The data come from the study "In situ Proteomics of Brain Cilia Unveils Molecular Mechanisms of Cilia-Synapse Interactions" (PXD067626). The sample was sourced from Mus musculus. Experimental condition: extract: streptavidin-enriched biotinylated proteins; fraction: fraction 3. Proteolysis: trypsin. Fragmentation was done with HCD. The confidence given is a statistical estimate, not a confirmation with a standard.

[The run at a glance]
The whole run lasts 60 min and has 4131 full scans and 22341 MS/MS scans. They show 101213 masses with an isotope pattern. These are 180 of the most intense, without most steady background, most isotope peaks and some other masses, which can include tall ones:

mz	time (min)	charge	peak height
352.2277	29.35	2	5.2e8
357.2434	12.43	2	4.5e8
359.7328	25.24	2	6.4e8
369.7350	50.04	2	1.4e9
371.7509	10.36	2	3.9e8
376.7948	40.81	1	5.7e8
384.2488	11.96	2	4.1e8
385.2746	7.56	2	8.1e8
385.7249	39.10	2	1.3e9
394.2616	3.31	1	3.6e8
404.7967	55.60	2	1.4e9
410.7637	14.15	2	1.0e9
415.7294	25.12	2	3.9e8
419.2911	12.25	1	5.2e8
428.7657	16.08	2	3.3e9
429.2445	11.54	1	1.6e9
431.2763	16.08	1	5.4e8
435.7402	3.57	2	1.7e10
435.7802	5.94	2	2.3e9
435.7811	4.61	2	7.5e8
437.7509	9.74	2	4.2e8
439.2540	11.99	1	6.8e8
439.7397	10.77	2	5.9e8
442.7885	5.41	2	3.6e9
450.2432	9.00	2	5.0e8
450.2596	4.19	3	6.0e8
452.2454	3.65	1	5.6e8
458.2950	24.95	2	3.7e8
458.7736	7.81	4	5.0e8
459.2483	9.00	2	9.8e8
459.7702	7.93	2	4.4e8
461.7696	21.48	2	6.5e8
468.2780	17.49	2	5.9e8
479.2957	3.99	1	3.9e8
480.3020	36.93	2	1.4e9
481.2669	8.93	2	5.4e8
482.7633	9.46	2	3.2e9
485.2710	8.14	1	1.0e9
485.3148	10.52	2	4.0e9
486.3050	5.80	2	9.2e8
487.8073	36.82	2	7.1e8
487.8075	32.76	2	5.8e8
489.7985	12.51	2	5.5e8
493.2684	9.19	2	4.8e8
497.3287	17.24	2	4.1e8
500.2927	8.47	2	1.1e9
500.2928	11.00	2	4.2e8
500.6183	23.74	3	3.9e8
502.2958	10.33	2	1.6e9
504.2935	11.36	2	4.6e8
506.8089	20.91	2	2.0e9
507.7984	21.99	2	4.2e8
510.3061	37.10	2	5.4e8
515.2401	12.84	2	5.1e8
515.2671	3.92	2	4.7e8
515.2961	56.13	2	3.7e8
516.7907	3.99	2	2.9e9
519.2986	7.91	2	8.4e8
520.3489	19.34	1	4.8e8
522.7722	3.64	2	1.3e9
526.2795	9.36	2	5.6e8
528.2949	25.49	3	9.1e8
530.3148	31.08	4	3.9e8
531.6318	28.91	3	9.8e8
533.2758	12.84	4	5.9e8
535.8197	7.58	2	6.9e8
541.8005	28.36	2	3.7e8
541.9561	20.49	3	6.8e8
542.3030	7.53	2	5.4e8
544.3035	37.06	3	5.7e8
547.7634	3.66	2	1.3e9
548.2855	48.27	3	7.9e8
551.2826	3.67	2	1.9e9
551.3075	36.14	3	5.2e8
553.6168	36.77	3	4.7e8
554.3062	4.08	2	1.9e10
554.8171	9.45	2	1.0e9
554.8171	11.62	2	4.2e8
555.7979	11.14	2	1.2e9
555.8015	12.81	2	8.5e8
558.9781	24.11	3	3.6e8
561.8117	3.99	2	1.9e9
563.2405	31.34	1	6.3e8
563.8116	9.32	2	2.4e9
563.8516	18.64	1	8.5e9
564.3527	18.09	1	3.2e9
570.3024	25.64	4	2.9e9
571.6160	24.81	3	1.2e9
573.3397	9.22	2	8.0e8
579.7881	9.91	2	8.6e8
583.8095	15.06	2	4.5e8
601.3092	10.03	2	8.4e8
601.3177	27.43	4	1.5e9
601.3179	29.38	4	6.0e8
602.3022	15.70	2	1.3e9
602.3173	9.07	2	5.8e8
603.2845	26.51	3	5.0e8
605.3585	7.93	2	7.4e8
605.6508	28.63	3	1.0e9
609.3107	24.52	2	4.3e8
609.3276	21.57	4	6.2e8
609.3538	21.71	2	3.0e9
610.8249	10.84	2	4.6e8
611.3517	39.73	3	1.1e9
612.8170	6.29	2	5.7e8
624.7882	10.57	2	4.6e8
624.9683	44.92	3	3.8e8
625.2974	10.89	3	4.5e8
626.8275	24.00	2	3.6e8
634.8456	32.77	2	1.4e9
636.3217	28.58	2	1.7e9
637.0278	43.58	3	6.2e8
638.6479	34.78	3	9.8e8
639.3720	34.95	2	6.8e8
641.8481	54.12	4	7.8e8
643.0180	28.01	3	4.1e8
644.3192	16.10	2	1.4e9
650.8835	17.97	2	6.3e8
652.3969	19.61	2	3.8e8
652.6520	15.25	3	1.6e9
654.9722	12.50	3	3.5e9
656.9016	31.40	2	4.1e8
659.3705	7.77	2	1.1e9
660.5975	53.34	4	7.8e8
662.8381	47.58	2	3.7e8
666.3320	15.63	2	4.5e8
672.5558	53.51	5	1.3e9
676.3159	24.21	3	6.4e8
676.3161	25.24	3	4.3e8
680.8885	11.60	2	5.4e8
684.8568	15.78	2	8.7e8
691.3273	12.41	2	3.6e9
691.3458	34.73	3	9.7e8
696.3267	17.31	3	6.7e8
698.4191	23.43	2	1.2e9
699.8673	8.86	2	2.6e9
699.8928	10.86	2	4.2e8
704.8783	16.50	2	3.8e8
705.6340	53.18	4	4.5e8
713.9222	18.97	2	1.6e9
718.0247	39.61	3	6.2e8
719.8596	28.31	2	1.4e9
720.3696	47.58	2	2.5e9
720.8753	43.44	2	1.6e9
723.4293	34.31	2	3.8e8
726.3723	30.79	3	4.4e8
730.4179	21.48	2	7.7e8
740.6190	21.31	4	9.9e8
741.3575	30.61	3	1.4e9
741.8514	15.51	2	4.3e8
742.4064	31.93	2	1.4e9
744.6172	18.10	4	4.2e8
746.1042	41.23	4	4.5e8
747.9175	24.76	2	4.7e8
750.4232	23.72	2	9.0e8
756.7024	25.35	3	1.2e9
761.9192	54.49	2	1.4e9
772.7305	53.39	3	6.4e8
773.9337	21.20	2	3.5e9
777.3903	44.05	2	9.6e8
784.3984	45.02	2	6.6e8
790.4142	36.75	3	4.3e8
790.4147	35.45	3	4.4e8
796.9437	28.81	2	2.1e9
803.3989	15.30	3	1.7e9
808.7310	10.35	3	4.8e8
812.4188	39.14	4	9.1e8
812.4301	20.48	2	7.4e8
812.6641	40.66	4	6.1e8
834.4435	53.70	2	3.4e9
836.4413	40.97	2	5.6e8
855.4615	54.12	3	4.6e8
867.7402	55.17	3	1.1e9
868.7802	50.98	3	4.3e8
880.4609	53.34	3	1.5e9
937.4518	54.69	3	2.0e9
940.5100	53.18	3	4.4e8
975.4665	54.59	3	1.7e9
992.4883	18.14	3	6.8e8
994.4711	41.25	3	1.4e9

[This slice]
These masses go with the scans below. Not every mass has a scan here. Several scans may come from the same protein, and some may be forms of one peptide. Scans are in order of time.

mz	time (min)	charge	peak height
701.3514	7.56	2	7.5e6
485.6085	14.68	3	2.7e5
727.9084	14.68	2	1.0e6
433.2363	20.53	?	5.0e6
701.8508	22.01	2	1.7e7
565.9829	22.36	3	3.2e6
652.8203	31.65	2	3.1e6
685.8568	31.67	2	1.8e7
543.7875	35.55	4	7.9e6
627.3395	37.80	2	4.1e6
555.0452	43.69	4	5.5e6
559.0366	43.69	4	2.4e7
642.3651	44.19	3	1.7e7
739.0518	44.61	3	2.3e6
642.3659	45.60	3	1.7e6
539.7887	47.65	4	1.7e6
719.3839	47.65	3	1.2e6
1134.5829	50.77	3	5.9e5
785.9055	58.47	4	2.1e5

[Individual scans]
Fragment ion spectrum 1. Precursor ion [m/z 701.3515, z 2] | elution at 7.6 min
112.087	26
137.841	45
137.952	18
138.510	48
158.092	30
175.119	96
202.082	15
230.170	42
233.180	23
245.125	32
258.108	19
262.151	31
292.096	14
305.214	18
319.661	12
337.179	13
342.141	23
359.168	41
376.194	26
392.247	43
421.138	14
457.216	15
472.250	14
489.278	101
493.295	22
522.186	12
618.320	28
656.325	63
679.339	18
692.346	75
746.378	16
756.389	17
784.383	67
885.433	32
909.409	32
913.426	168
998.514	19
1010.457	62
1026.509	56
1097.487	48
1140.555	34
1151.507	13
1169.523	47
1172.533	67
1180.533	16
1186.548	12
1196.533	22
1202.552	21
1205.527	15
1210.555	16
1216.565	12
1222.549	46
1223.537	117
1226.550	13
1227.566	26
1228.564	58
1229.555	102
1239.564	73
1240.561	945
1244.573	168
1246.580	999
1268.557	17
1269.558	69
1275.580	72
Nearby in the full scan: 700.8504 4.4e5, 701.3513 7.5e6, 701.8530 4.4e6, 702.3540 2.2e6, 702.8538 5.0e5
Peaks accounted for:
- y1 +R, 175.119
- y2 +S, 262.151
- y3 +N, 376.194
- y4 +L, 489.278
- y5 +E, 618.320
- y6 +Q, 746.378
- y7 +M[+31.9898], 909.409
- y8 +T, 1010.457
- b1 +[+304.2071]-S, 392.247
- b2 +T, 493.295
- b3 +M[+31.9898], 656.325
- b4 +Q, 784.383
- b5 +E, 913.426
- b6 +L, 1026.509
- b7 +N, 1140.555
- y1-17, 158.092
- y2-17, 245.125
- y3-17, 359.168
- y4-17, 472.250
- b8-17, 1210.555
- a4, 756.389
- a5, 885.433
- a6, 998.514
- precursor-18^2, 692.346
- M[+31.9898]QE internal, 421.138
- TM[+31.9898]QE internal, 522.186
- imm R-17, 112.087
- whole tag, 305.214
Leading candidate: [+304.2071]-STM[+31.9898]QELNSR
Estimated confidence: 0.90
Runners-up: n/a

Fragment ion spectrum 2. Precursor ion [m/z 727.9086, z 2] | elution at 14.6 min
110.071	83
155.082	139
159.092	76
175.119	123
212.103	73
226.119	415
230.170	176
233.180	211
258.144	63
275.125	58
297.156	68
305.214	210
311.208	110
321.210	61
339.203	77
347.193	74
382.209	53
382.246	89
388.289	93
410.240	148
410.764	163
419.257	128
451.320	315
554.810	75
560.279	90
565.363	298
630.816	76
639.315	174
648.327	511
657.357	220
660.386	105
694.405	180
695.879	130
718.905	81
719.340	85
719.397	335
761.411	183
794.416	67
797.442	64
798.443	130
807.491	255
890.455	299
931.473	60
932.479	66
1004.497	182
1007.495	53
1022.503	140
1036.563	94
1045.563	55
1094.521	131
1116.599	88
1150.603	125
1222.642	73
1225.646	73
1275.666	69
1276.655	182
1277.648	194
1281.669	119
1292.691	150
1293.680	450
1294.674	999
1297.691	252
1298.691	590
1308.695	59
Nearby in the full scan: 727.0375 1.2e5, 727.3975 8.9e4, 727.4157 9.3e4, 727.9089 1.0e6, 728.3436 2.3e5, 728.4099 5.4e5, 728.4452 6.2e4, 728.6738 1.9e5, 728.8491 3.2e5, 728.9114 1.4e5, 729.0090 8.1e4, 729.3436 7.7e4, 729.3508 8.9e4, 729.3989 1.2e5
Peaks accounted for:
- y1 +K[+304.2071], 451.320
- y2 +N, 565.363
- y3 +E, 694.405
- y4 +L, 807.491
- y6 +ND, 1036.563
- b1 +[+304.2071]-N, 419.257
- b3 +ND, 648.327
- b4 +L, 761.411
- b5 +E, 890.455
- b6 +N, 1004.497
- precursor-18^2, 718.905
- precursor-17^2, 719.397
- whole tag, 305.214
Leading candidate: [+304.2071]-NNDLENK[+304.2071]
Estimated confidence: 0.95
Runners-up: n/a

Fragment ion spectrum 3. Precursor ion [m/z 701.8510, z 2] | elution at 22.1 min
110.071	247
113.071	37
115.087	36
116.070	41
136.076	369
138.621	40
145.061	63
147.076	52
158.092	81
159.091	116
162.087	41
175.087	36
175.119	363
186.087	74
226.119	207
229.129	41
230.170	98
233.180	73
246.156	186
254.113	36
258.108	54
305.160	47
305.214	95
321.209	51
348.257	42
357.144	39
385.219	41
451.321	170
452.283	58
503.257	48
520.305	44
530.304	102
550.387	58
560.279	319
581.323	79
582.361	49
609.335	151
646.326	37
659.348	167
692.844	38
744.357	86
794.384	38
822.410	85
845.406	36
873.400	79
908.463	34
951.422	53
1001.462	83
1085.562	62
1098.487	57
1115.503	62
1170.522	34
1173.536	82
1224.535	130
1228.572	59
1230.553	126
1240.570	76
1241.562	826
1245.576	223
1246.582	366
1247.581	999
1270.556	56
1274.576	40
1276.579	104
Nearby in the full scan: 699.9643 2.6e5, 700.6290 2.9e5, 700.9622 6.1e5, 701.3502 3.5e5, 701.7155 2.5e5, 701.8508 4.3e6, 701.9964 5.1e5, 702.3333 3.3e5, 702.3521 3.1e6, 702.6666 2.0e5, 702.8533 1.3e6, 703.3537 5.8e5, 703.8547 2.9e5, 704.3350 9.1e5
Peaks accounted for:
- y1 +R, 175.119
- y4 +QNL, 530.304
- y5 +E, 659.348
- y7 +EM[+31.9898], 951.422
- b1 +[+304.2071]-F, 452.283
- b2 +E, 581.323
- b3 +M[+31.9898], 744.357
- b4 +E, 873.400
- b5 +Q, 1001.462
- b6 +N, 1115.503
- y1-17, 158.092
- y3-17, 385.219
- a4, 845.406
- precursor-18^2, 692.844
- whole tag, 305.214
Leading candidate: [+304.2071]-FEM[+31.9898]EQNLR
Estimated confidence: 0.90
Runners-up: n/a

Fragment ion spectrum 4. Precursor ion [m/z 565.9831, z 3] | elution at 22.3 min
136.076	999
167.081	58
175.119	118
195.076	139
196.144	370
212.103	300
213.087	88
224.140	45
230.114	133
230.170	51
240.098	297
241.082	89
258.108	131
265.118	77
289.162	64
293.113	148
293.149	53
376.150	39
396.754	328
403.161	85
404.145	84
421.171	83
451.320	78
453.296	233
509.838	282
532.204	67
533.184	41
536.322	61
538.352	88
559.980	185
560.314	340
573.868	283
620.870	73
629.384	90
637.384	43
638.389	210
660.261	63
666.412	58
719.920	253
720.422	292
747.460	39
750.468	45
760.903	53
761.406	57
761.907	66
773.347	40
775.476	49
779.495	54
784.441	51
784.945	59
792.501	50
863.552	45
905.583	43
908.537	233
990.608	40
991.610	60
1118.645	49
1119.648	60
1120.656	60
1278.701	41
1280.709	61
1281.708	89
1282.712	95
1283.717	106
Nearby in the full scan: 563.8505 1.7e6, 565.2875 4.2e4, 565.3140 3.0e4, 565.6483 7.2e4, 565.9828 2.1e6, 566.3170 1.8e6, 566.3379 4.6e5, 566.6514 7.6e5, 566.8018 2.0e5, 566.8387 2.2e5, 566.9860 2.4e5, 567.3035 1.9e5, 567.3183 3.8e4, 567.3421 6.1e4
Peaks accounted for:
- y1 +R, 175.119
- y2 +N, 289.162
- y4 +AK[+304.2071], 792.501
- y4^2, 396.754
- y5 +I, 905.583
- y5^2, 453.296
- y6^2 +L, 509.838
- y7^2 +Q, 573.868
- y8^2 +E, 638.389
- y9^2 +Y, 719.920
- y10^2 +E, 784.441
- b2 +QE, 258.108
- b3 +Y, 421.171
- y4-17, 775.476
- y8-18^2, 629.384
- b2-18, 240.098
- b2-17, 241.082
- b3-18, 403.161
- b3-17, 404.145
- b4-18, 532.204
- b4-17, 533.184
- b5-18, 660.261
- b6-18, 773.347
- a2, 230.114
- precursor-18^3, 559.980
- EY-28 internal, 265.118
- EY internal, 293.113
- imm Y, 136.076
- precursor-18^3 isotope, 560.314
- y9^2 isotope, 720.422
- y10^2 isotope, 784.945
Leading candidate: QEYEQLIAK[+304.2071]NR
Estimated confidence: 0.99
Runners-up: n/a

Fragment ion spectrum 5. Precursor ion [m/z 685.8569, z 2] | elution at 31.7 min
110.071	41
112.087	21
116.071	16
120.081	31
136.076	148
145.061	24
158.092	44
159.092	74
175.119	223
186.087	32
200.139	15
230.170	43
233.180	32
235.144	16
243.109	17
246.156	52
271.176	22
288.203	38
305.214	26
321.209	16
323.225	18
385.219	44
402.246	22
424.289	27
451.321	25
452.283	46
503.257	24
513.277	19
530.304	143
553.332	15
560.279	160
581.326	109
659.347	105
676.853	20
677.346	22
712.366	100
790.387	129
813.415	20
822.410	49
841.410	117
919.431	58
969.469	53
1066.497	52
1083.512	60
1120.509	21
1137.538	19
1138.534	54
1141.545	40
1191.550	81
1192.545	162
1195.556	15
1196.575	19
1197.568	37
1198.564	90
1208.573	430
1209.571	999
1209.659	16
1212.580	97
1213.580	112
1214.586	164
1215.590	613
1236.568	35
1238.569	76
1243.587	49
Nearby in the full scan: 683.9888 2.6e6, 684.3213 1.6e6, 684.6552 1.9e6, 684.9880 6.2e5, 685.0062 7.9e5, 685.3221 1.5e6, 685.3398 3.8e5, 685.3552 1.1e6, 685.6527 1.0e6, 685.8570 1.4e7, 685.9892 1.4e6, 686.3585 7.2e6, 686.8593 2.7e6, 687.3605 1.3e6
Compared with scan 3, the neutral mass is about 31.99 Da lighter. The peaks in common include scan 3's b1, b2, y1, y4 and y5. Shifted by that mass: that scan's b3 to 712.366, b4 to 841.410, b5 to 969.469, b6 to 1083.512, y7 to 919.431.
Peaks accounted for:
- y1 +R, 175.119
- y2 +L, 288.203
- y3 +N, 402.246
- y4 +Q, 530.304
- y5 +E, 659.347
- y6 +M, 790.387
- y7 +E, 919.431
- b1 +[+304.2071]-F, 452.283
- b2 +E, 581.326
- b3 +M, 712.366
- b4 +E, 841.410
- b5 +Q, 969.469
- b6 +N, 1083.512
- y1-17, 158.092
- y2-17, 271.176
- y3-17, 385.219
- y4-17, 513.277
- a1, 424.289
- a2, 553.332
- a4, 813.415
- precursor-18^2, 676.853
- precursor-17^2, 677.346
- imm R-17, 112.087
- imm F, 120.081
- whole tag, 305.214
Leading candidate: [+304.2071]-FEMEQNLR
Estimated confidence: 0.99
Runners-up: n/a

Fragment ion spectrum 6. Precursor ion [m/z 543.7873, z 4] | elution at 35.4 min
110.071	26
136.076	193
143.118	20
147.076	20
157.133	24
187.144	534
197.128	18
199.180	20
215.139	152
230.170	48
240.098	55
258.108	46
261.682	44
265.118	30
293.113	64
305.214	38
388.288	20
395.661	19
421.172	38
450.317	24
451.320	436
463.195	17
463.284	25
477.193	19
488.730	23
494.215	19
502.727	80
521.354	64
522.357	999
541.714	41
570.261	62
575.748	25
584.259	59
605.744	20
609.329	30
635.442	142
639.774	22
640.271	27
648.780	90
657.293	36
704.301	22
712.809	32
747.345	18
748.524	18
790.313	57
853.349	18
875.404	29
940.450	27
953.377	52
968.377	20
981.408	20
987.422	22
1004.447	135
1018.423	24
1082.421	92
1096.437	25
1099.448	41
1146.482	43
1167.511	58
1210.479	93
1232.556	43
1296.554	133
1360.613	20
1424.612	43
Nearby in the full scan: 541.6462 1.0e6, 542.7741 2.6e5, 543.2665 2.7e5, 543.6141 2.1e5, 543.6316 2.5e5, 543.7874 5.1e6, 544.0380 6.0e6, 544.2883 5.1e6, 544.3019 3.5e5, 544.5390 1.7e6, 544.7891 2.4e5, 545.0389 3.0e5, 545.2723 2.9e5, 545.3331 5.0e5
Peaks accounted for:
- y1 +K[+304.2071], 451.320
- y2 +A, 522.357
- y2^2, 261.682
- y3 +I, 635.442
- y4 +L, 748.524
- b2 +TL, 215.139
- b6, 747.345
- b7 +Q, 875.404
- b8 +E, 1004.447
- b8^2, 502.727
- b9 +Y, 1167.511
- b9^2, 584.259
- b10 +E, 1296.554
- b10^2, 648.780
- b11 +Q, 1424.612
- b11^2, 712.809
- b2-18, 197.128
- b8-64, 940.450
- b8-17, 987.422
- b8-17^2, 494.215
- b9-17^2, 575.748
- b10-64, 1232.556
- b10-18^2, 639.774
- b10-17^2, 640.271
- b11-64, 1360.613
- b11-17^2, 704.301
- a2, 187.144
- QE-18 internal, 240.098
- QE internal, 258.108
- EY-28 internal, 265.118
- EY internal, 293.113
- QEY internal, 421.172
- imm Y, 136.076
- whole tag, 305.214
Leading candidate: TLNDM[+15.9949]RQEYEQLIAK[+304.2071]
Estimated confidence: 0.99
Runners-up: n/a

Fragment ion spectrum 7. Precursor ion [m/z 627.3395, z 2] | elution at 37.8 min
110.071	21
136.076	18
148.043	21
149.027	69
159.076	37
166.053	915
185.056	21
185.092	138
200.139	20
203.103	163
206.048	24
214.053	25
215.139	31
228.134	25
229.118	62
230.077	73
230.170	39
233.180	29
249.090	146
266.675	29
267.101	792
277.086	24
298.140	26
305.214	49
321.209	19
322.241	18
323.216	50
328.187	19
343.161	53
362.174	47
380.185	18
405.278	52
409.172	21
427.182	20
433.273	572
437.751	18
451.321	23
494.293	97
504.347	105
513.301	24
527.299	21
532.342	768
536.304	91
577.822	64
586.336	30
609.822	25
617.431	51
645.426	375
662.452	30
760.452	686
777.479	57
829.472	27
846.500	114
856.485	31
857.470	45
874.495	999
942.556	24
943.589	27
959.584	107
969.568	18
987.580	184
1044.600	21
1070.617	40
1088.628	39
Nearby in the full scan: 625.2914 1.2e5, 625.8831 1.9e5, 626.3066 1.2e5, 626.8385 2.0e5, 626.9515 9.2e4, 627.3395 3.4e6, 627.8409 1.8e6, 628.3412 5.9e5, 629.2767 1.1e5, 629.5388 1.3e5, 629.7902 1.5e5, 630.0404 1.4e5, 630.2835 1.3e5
Peaks accounted for:
- y1 +M[+15.9949], 166.053
- y2 +T, 267.101
- y3 +L, 380.185
- b1 +[+304.2071]-Q, 433.273
- b2 +V, 532.342
- b3 +L, 645.426
- b4 +D, 760.452
- b5 +N, 874.495
- b6 +L, 987.580
- b7 +T, 1088.628
- y1-18, 148.043
- y2-64, 203.103
- y2-18, 249.090
- y3-18, 362.174
- b5-18, 856.485
- b5-17, 857.470
- b6-18, 969.568
- b7-18, 1070.617
- a1, 405.278
- a2, 504.347
- a3, 617.431
- a5, 846.500
- a6, 959.584
- NL-28 internal, 200.139
- LT internal, 215.139
- NL internal, 228.134
- LD internal, 229.118
- DN internal, 230.077
- VLD internal, 328.187
- LDN internal, 343.161
- whole tag, 305.214
Leading candidate: [+304.2071]-QVLDNLTM[+15.9949]
Estimated confidence: 0.99
Runners-up: n/a

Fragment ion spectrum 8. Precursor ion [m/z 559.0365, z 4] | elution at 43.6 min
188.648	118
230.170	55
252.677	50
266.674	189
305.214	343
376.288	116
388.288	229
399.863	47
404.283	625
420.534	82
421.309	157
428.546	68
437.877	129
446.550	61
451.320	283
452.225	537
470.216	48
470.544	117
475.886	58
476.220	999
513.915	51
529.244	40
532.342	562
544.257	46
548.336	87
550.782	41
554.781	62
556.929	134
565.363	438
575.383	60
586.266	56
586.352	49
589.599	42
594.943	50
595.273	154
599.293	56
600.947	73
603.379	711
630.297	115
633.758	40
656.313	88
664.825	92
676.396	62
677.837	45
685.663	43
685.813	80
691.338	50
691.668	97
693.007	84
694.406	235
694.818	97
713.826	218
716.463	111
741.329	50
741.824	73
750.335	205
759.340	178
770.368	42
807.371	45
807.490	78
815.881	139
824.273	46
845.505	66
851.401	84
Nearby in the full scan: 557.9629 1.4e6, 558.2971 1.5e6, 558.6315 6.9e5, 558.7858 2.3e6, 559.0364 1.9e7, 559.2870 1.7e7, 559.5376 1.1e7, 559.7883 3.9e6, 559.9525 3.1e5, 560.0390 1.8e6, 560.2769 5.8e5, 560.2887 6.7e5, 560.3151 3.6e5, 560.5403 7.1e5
Relative to scan 2, this peptide measures about 778.31 Da heavier. Shared peaks include that scan's y1, y2, y3 and y4.
Peaks accounted for:
- y1 +K[+304.2071], 451.320
- y2 +N, 565.363
- y3 +E, 694.406
- y4 +L, 807.490
- y9^2, 694.818
- y10^2 +E, 759.340
- y11^2 +L, 815.881
- y12^2 +A, 851.401
- b1 +[+304.2071]-V, 404.283
- b2 +Q, 532.342
- b3 +A, 603.379
- b4 +L, 716.463
- b5 +E, 845.505
- y2-17, 548.336
- y3-18, 676.396
- y9-18^2, 685.813
- y10-18^2, 750.335
- y11-17^2, 807.371
- b3-17, 586.352
- a1, 376.288
- a3, 575.383
- precursor-17^4, 554.781
- whole tag, 305.214
Leading candidate: [+304.2071]-VQALEEANNDLENK[+304.2071], carrying a calcium ion in place of two protons (+37.947 Da) at an undetermined site
Estimated confidence: 0.90
Runners-up: n/a

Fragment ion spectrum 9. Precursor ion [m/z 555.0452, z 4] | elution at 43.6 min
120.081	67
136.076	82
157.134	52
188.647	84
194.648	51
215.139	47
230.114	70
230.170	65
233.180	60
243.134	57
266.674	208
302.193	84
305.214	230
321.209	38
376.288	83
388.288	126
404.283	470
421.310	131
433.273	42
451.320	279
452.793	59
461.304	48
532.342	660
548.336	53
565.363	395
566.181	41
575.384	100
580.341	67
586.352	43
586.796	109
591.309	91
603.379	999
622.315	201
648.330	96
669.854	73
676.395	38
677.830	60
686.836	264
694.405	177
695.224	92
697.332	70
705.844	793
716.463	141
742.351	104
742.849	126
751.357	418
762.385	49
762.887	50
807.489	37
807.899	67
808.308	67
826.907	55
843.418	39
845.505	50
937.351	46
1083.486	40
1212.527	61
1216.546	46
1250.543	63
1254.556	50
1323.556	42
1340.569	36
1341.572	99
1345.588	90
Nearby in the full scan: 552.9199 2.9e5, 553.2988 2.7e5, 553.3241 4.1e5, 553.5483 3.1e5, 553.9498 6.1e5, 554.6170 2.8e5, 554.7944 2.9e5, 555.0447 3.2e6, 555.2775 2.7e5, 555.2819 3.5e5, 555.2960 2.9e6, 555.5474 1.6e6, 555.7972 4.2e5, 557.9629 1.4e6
Peaks accounted for: none made
Leading candidate: unassigned

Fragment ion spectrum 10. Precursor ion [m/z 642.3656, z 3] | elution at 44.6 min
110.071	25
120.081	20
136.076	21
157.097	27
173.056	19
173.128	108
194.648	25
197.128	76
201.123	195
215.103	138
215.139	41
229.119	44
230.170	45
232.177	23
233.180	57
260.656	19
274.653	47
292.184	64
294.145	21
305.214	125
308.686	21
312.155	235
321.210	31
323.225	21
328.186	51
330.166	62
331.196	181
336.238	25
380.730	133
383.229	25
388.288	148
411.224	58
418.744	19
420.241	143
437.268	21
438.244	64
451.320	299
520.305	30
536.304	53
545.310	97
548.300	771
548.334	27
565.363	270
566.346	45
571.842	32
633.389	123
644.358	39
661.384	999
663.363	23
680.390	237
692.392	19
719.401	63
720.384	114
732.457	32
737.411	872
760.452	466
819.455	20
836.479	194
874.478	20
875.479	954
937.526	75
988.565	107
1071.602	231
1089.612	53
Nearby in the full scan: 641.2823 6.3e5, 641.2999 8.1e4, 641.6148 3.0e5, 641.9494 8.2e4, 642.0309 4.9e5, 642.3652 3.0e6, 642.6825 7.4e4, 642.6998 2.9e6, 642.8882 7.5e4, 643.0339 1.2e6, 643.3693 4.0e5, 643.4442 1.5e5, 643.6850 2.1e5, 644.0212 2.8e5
Peaks accounted for:
- y1 +K[+304.2071], 451.320
- y2 +N, 565.363
- y3 +N[+0.9840], 680.390
- y4 +G, 737.411
- y5 +V, 836.479
- y5^2, 418.744
- y6 +T, 937.526
- b1 +[+304.2071]-D, 420.241
- b2 +Q, 548.300
- b3 +I, 661.384
- b4 +V, 760.452
- b5 +D, 875.479
- b6 +L, 988.565
- b7 +T, 1089.612
- y2-17, 548.334
- y3-17, 663.363
- y4-18, 719.401
- y4-17, 720.384
- y5-17, 819.455
- b3-17, 644.358
- b7-18, 1071.602
- a2, 520.305
- a3, 633.389
- a4, 732.457
- VG internal, 157.097
- GN[+0.9840] internal, 173.056
- TV-28 internal, 173.128
- LT-18 internal, 197.128
- TV internal, 201.123
- VD internal, 215.103
- LT internal, 215.139
- DL internal, 229.119
- DLT-18 internal, 312.155
- IVD internal, 328.186
- DLT internal, 330.166
- whole tag, 305.214
Leading candidate: [+304.2071]-DQIVDLTVGN[+0.9840]NK[+304.2071]
Estimated confidence: 0.70
Runners-up: [+304.2071]-DQIVDLTVGNN[+0.9840]K[+304.2071] 0.25
Too few site-determining ions to place the modification firmly.

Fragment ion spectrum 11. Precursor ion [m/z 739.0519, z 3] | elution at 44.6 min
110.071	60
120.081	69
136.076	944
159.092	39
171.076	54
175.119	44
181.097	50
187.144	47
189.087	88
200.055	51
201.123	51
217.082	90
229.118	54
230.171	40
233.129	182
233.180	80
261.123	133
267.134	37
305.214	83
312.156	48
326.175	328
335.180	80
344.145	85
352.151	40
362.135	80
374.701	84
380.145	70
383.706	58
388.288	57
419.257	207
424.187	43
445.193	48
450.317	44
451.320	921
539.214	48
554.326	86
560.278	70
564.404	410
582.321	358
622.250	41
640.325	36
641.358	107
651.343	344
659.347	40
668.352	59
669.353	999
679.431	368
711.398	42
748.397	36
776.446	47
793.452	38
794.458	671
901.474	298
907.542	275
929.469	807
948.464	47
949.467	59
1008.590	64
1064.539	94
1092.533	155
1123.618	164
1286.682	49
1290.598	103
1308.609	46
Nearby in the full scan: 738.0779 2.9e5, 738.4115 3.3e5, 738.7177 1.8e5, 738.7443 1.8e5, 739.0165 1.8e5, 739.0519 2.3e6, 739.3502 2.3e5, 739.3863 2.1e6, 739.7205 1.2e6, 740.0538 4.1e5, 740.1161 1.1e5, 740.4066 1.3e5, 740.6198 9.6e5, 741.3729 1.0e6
Peaks accounted for:
- y1 +K[+304.2071], 451.320
- y2 +L, 564.404
- y3 +D, 679.431
- y4 +D, 794.458
- y5 +I, 907.542
- y6 +T, 1008.590
- y7 +N[+0.9840], 1123.618
- y8 +Y, 1286.682
- b1 +[+304.2071]-N, 419.257
- b2 +Y, 582.321
- b3 +S, 669.353
- b5 +PY, 929.469
- b6 +Y, 1092.533
- b8 +N[+0.9840]T, 1308.609
- y4-18, 776.446
- b3-18, 651.343
- b4-18, 748.397
- b8-18, 1290.598
- a2, 554.326
- a3, 641.358
- a5, 901.474
- a6, 1064.539
- N[+0.9840]T-28 internal, 189.087
- ID-28 internal, 201.123
- N[+0.9840]T internal, 217.082
- ID internal, 229.118
- PY-28 internal, 233.129
- PY internal, 261.123
- IDD internal, 344.145
- YN[+0.9840]T-18 internal, 362.135
- YN[+0.9840]T internal, 380.145
- PYY internal, 424.187
- N[+0.9840]TID internal, 445.193
- PYYN[+0.9840] internal, 539.214
- imm Y, 136.076
- whole tag, 305.214
Leading candidate: [+304.2071]-NYSPYYN[+0.9840]TIDDLK[+304.2071]
Estimated confidence: 0.99
Runners-up: n/a

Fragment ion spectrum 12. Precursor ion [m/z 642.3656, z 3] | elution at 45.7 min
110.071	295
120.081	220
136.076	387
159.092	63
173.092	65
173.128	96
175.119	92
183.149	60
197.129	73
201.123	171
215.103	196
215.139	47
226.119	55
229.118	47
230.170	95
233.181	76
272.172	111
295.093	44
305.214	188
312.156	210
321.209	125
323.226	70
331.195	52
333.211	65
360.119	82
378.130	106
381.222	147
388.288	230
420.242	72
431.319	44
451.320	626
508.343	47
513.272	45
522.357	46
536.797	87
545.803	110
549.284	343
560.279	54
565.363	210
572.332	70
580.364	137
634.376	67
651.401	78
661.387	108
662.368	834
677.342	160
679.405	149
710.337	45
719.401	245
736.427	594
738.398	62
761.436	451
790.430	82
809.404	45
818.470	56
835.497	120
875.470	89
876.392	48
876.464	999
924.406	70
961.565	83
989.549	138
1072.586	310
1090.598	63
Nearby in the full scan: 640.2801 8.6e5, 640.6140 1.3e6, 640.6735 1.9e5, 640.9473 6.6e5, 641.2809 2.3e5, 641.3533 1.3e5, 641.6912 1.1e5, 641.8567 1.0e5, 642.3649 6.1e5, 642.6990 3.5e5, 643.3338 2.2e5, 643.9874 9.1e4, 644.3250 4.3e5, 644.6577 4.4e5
Peaks accounted for:
- y1 +K[+304.2071], 451.320
- y2 +N, 565.363
- y3 +N, 679.405
- y4 +G, 736.427
- y5 +V, 835.497
- b1 +[+304.2071]-D, 420.242
- b2 +Q[+0.9840], 549.284
- b3 +I, 662.368
- b4 +V, 761.436
- b5 +D, 876.464
- b6 +L, 989.549
- b7 +T, 1090.598
- y4-17, 719.401
- y5-17, 818.470
- b7-18, 1072.586
- a3, 634.376
- TV-28 internal, 173.128
- LT-18 internal, 197.129
- TV internal, 201.123
- VD internal, 215.103
- LT internal, 215.139
- DL internal, 229.118
- whole tag, 305.214
Leading candidate: [+304.2071]-DQ[+0.9840]IVDLTVGNNK[+304.2071]
Estimated confidence: 0.99
Runners-up: n/a

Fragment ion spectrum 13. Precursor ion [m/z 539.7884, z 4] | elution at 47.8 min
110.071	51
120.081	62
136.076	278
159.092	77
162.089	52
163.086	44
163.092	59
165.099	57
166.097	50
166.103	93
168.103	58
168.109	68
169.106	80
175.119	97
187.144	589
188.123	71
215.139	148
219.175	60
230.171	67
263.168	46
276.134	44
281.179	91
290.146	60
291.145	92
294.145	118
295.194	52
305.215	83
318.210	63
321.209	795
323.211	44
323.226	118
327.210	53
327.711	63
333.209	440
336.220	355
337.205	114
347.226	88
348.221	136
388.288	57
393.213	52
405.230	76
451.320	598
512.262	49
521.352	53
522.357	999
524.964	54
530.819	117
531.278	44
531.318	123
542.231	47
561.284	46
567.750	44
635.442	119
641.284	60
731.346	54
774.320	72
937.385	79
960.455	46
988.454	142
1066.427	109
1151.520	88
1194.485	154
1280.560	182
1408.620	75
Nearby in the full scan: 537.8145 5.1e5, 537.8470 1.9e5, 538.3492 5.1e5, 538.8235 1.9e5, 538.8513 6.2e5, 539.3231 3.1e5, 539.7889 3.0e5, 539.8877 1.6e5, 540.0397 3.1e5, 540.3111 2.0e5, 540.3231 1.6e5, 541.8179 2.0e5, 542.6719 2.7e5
Compared with scan 6, the neutral mass is about 16.00 Da lighter. The peaks in common include scan 6's b2, y1, y2 and y3. Shifted by that mass: that scan's b6 to 731.346, b8 to 988.454, b9 to 1151.520, b10 to 1280.560, b11 to 1408.620.
Peaks accounted for:
- y1 +K[+304.2071], 451.320
- y2 +A, 522.357
- y3 +I, 635.442
- b2 +TL, 215.139
- b6, 731.346
- b8 +QE, 988.454
- b9 +Y, 1151.520
- b10 +E, 1280.560
- b11 +Q, 1408.620
- b9-17^2, 567.750
- a2, 187.144
- a8, 960.455
- imm Y, 136.076
- whole tag, 305.215
Leading candidate: TLNDMRQEYEQLIAK[+304.2071]
Estimated confidence: 0.99
Runners-up: n/a

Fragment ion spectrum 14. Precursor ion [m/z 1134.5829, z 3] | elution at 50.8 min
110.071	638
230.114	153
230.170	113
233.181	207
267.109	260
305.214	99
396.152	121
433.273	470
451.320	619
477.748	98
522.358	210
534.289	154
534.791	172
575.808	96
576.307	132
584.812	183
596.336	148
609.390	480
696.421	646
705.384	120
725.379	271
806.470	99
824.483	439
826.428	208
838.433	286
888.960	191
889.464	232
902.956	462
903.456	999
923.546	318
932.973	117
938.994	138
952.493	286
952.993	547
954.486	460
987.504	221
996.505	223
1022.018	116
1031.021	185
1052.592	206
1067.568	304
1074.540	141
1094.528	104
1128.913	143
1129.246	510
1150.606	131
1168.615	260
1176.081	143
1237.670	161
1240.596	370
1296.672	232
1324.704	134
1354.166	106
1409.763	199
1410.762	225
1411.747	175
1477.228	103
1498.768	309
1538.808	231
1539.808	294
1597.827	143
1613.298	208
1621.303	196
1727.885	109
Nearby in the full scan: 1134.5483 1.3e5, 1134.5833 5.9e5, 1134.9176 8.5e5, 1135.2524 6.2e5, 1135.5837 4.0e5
Peaks accounted for:
- y1 +K[+304.2071], 451.320
- y2 +A, 522.358
- y3 +S, 609.390
- y4 +S, 696.421
- y5 +Q, 824.483
- y6 +V, 923.546
- y7 +E, 1052.592
- y9 +GQ, 1237.670
- y10 +S, 1324.704
- y11 +S, 1411.747
- y12 +S, 1498.768
- y13 +V, 1597.827
- b1 +[+304.2071]-Q, 433.273
- b2 +Y, 596.336
- b3 +E, 725.379
- b4 +T, 826.428
- b5 +Q, 954.486
- b6 +I, 1067.568
- b7 +T, 1168.615
- b8 +Q, 1296.672
- b9 +I, 1409.763
- b10 +E, 1538.808
- b11^2 +H, 838.433
- b12^2 +E, 902.956
- b13^2 +V, 952.493
- y5-18, 806.470
- b7-18, 1150.606
- precursor-17^3, 1128.913
- TQ internal, 230.114
- EH internal, 267.109
- EHE internal, 396.152
- imm H, 110.071
- whole tag, 305.214
- b13^2 isotope, 952.993
- precursor-17^3 isotope, 1129.246
- b9 isotope, 1410.762
- b10 isotope, 1539.808
Leading candidate: [+304.2071]-QYETQITQIEHEVSSSGQEVQSSAK[+304.2071]
Estimated confidence: 0.99
Runners-up: n/a

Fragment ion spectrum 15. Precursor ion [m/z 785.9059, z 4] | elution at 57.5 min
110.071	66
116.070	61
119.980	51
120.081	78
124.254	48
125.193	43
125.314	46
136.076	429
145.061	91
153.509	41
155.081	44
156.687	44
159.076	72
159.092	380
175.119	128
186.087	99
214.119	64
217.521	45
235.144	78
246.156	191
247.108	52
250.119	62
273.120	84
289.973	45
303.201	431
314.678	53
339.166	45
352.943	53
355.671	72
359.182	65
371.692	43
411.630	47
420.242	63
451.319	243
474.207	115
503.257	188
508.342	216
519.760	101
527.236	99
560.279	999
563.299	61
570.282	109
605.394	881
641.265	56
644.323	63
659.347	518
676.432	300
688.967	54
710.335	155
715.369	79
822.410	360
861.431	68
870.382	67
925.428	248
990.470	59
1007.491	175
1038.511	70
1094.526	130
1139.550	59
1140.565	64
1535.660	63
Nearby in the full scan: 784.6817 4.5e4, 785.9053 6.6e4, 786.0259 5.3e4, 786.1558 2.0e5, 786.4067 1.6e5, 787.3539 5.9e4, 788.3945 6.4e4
Peaks accounted for:
- y1 +K[+304.2071], 451.319
- y2 +G, 508.342
- y3 +P, 605.394
- y3^2, 303.201
- y4 +A, 676.432
- b2 +[+304.2071]-EE, 563.299
- b3 +M[+15.9949], 710.335
- b5 +SQ, 925.428
- b6 +L, 1038.511
- b7 +T, 1139.550
- b5-64, 861.431
Leading candidate: [+304.2071]-EEM[+15.9949]SQLTGQNSGDVNVEINVAPGK[+304.2071]
Estimated confidence: 0.90
Runners-up: n/a

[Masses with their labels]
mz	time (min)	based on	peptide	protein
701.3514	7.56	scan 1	[+304.2071]-STM[+31.9898]QELNSR	KRT9 of Homo sapiens (or a close relative), a contaminant
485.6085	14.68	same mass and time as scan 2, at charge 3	[+304.2071]-NNDLENK[+304.2071]	KRT9 of Homo sapiens (or a close relative), a contaminant
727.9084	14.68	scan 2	[+304.2071]-NNDLENK[+304.2071]	KRT9 of Homo sapiens (or a close relative), a contaminant
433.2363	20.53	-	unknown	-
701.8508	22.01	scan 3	[+304.2071]-FEM[+31.9898]EQNLR	KRT9 of Homo sapiens (or a close relative), a contaminant
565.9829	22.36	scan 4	QEYEQLIAK[+304.2071]NR	KRT9 of Homo sapiens (or a close relative), a contaminant
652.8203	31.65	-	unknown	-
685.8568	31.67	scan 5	[+304.2071]-FEMEQNLR	KRT9 of Homo sapiens (or a close relative), a contaminant
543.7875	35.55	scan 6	TLNDM[+15.9949]RQEYEQLIAK[+304.2071]	KRT9 of Homo sapiens (or a close relative), a contaminant
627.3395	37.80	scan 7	[+304.2071]-QVLDNLTM[+15.9949]	KRT9 of Homo sapiens (or a close relative), a contaminant
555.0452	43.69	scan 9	unknown	-
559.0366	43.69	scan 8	[+304.2071]-VQALEEANNDLENK[+304.2071] plus a calcium ion in place of two protons (+37.947 Da), site not determined	KRT9 of Homo sapiens (or a close relative), a contaminant
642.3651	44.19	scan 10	[+304.2071]-DQIVDLTVGN[+0.9840]NK[+304.2071] (site uncertain)	KRT9 of Homo sapiens (or a close relative), a contaminant
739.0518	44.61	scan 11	[+304.2071]-NYSPYYN[+0.9840]TIDDLK[+304.2071]	KRT9 of Homo sapiens (or a close relative), a contaminant
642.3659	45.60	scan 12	[+304.2071]-DQ[+0.9840]IVDLTVGNNK[+304.2071]	KRT9 of Homo sapiens (or a close relative), a contaminant
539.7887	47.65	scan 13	TLNDMRQEYEQLIAK[+304.2071]	KRT9 of Homo sapiens (or a close relative), a contaminant
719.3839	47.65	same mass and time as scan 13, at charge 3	TLNDMRQEYEQLIAK[+304.2071]	KRT9 of Homo sapiens (or a close relative), a contaminant
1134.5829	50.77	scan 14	[+304.2071]-QYETQITQIEHEVSSSGQEVQSSAK[+304.2071]	KRT9 of Homo sapiens (or a close relative), a contaminant
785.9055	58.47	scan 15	[+304.2071]-EEM[+15.9949]SQLTGQNSGDVNVEINVAPGK[+304.2071]	KRT9 of Homo sapiens (or a close relative), a contaminant

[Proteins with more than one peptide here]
- Scans 1, 2, 3, 4, 5, 6, 7, 8, 10, 11, 12, 13, 14 and 15: 11 peptides of Keratin, type I cytoskeletal 9 (KRT9, P35527, Homo sapiens), a common contaminant. These scans cover residues 155-163, 171-184, 200-224, 243-250, 262-269, 294-317, 322-338 and 344-368 of its 623 residues.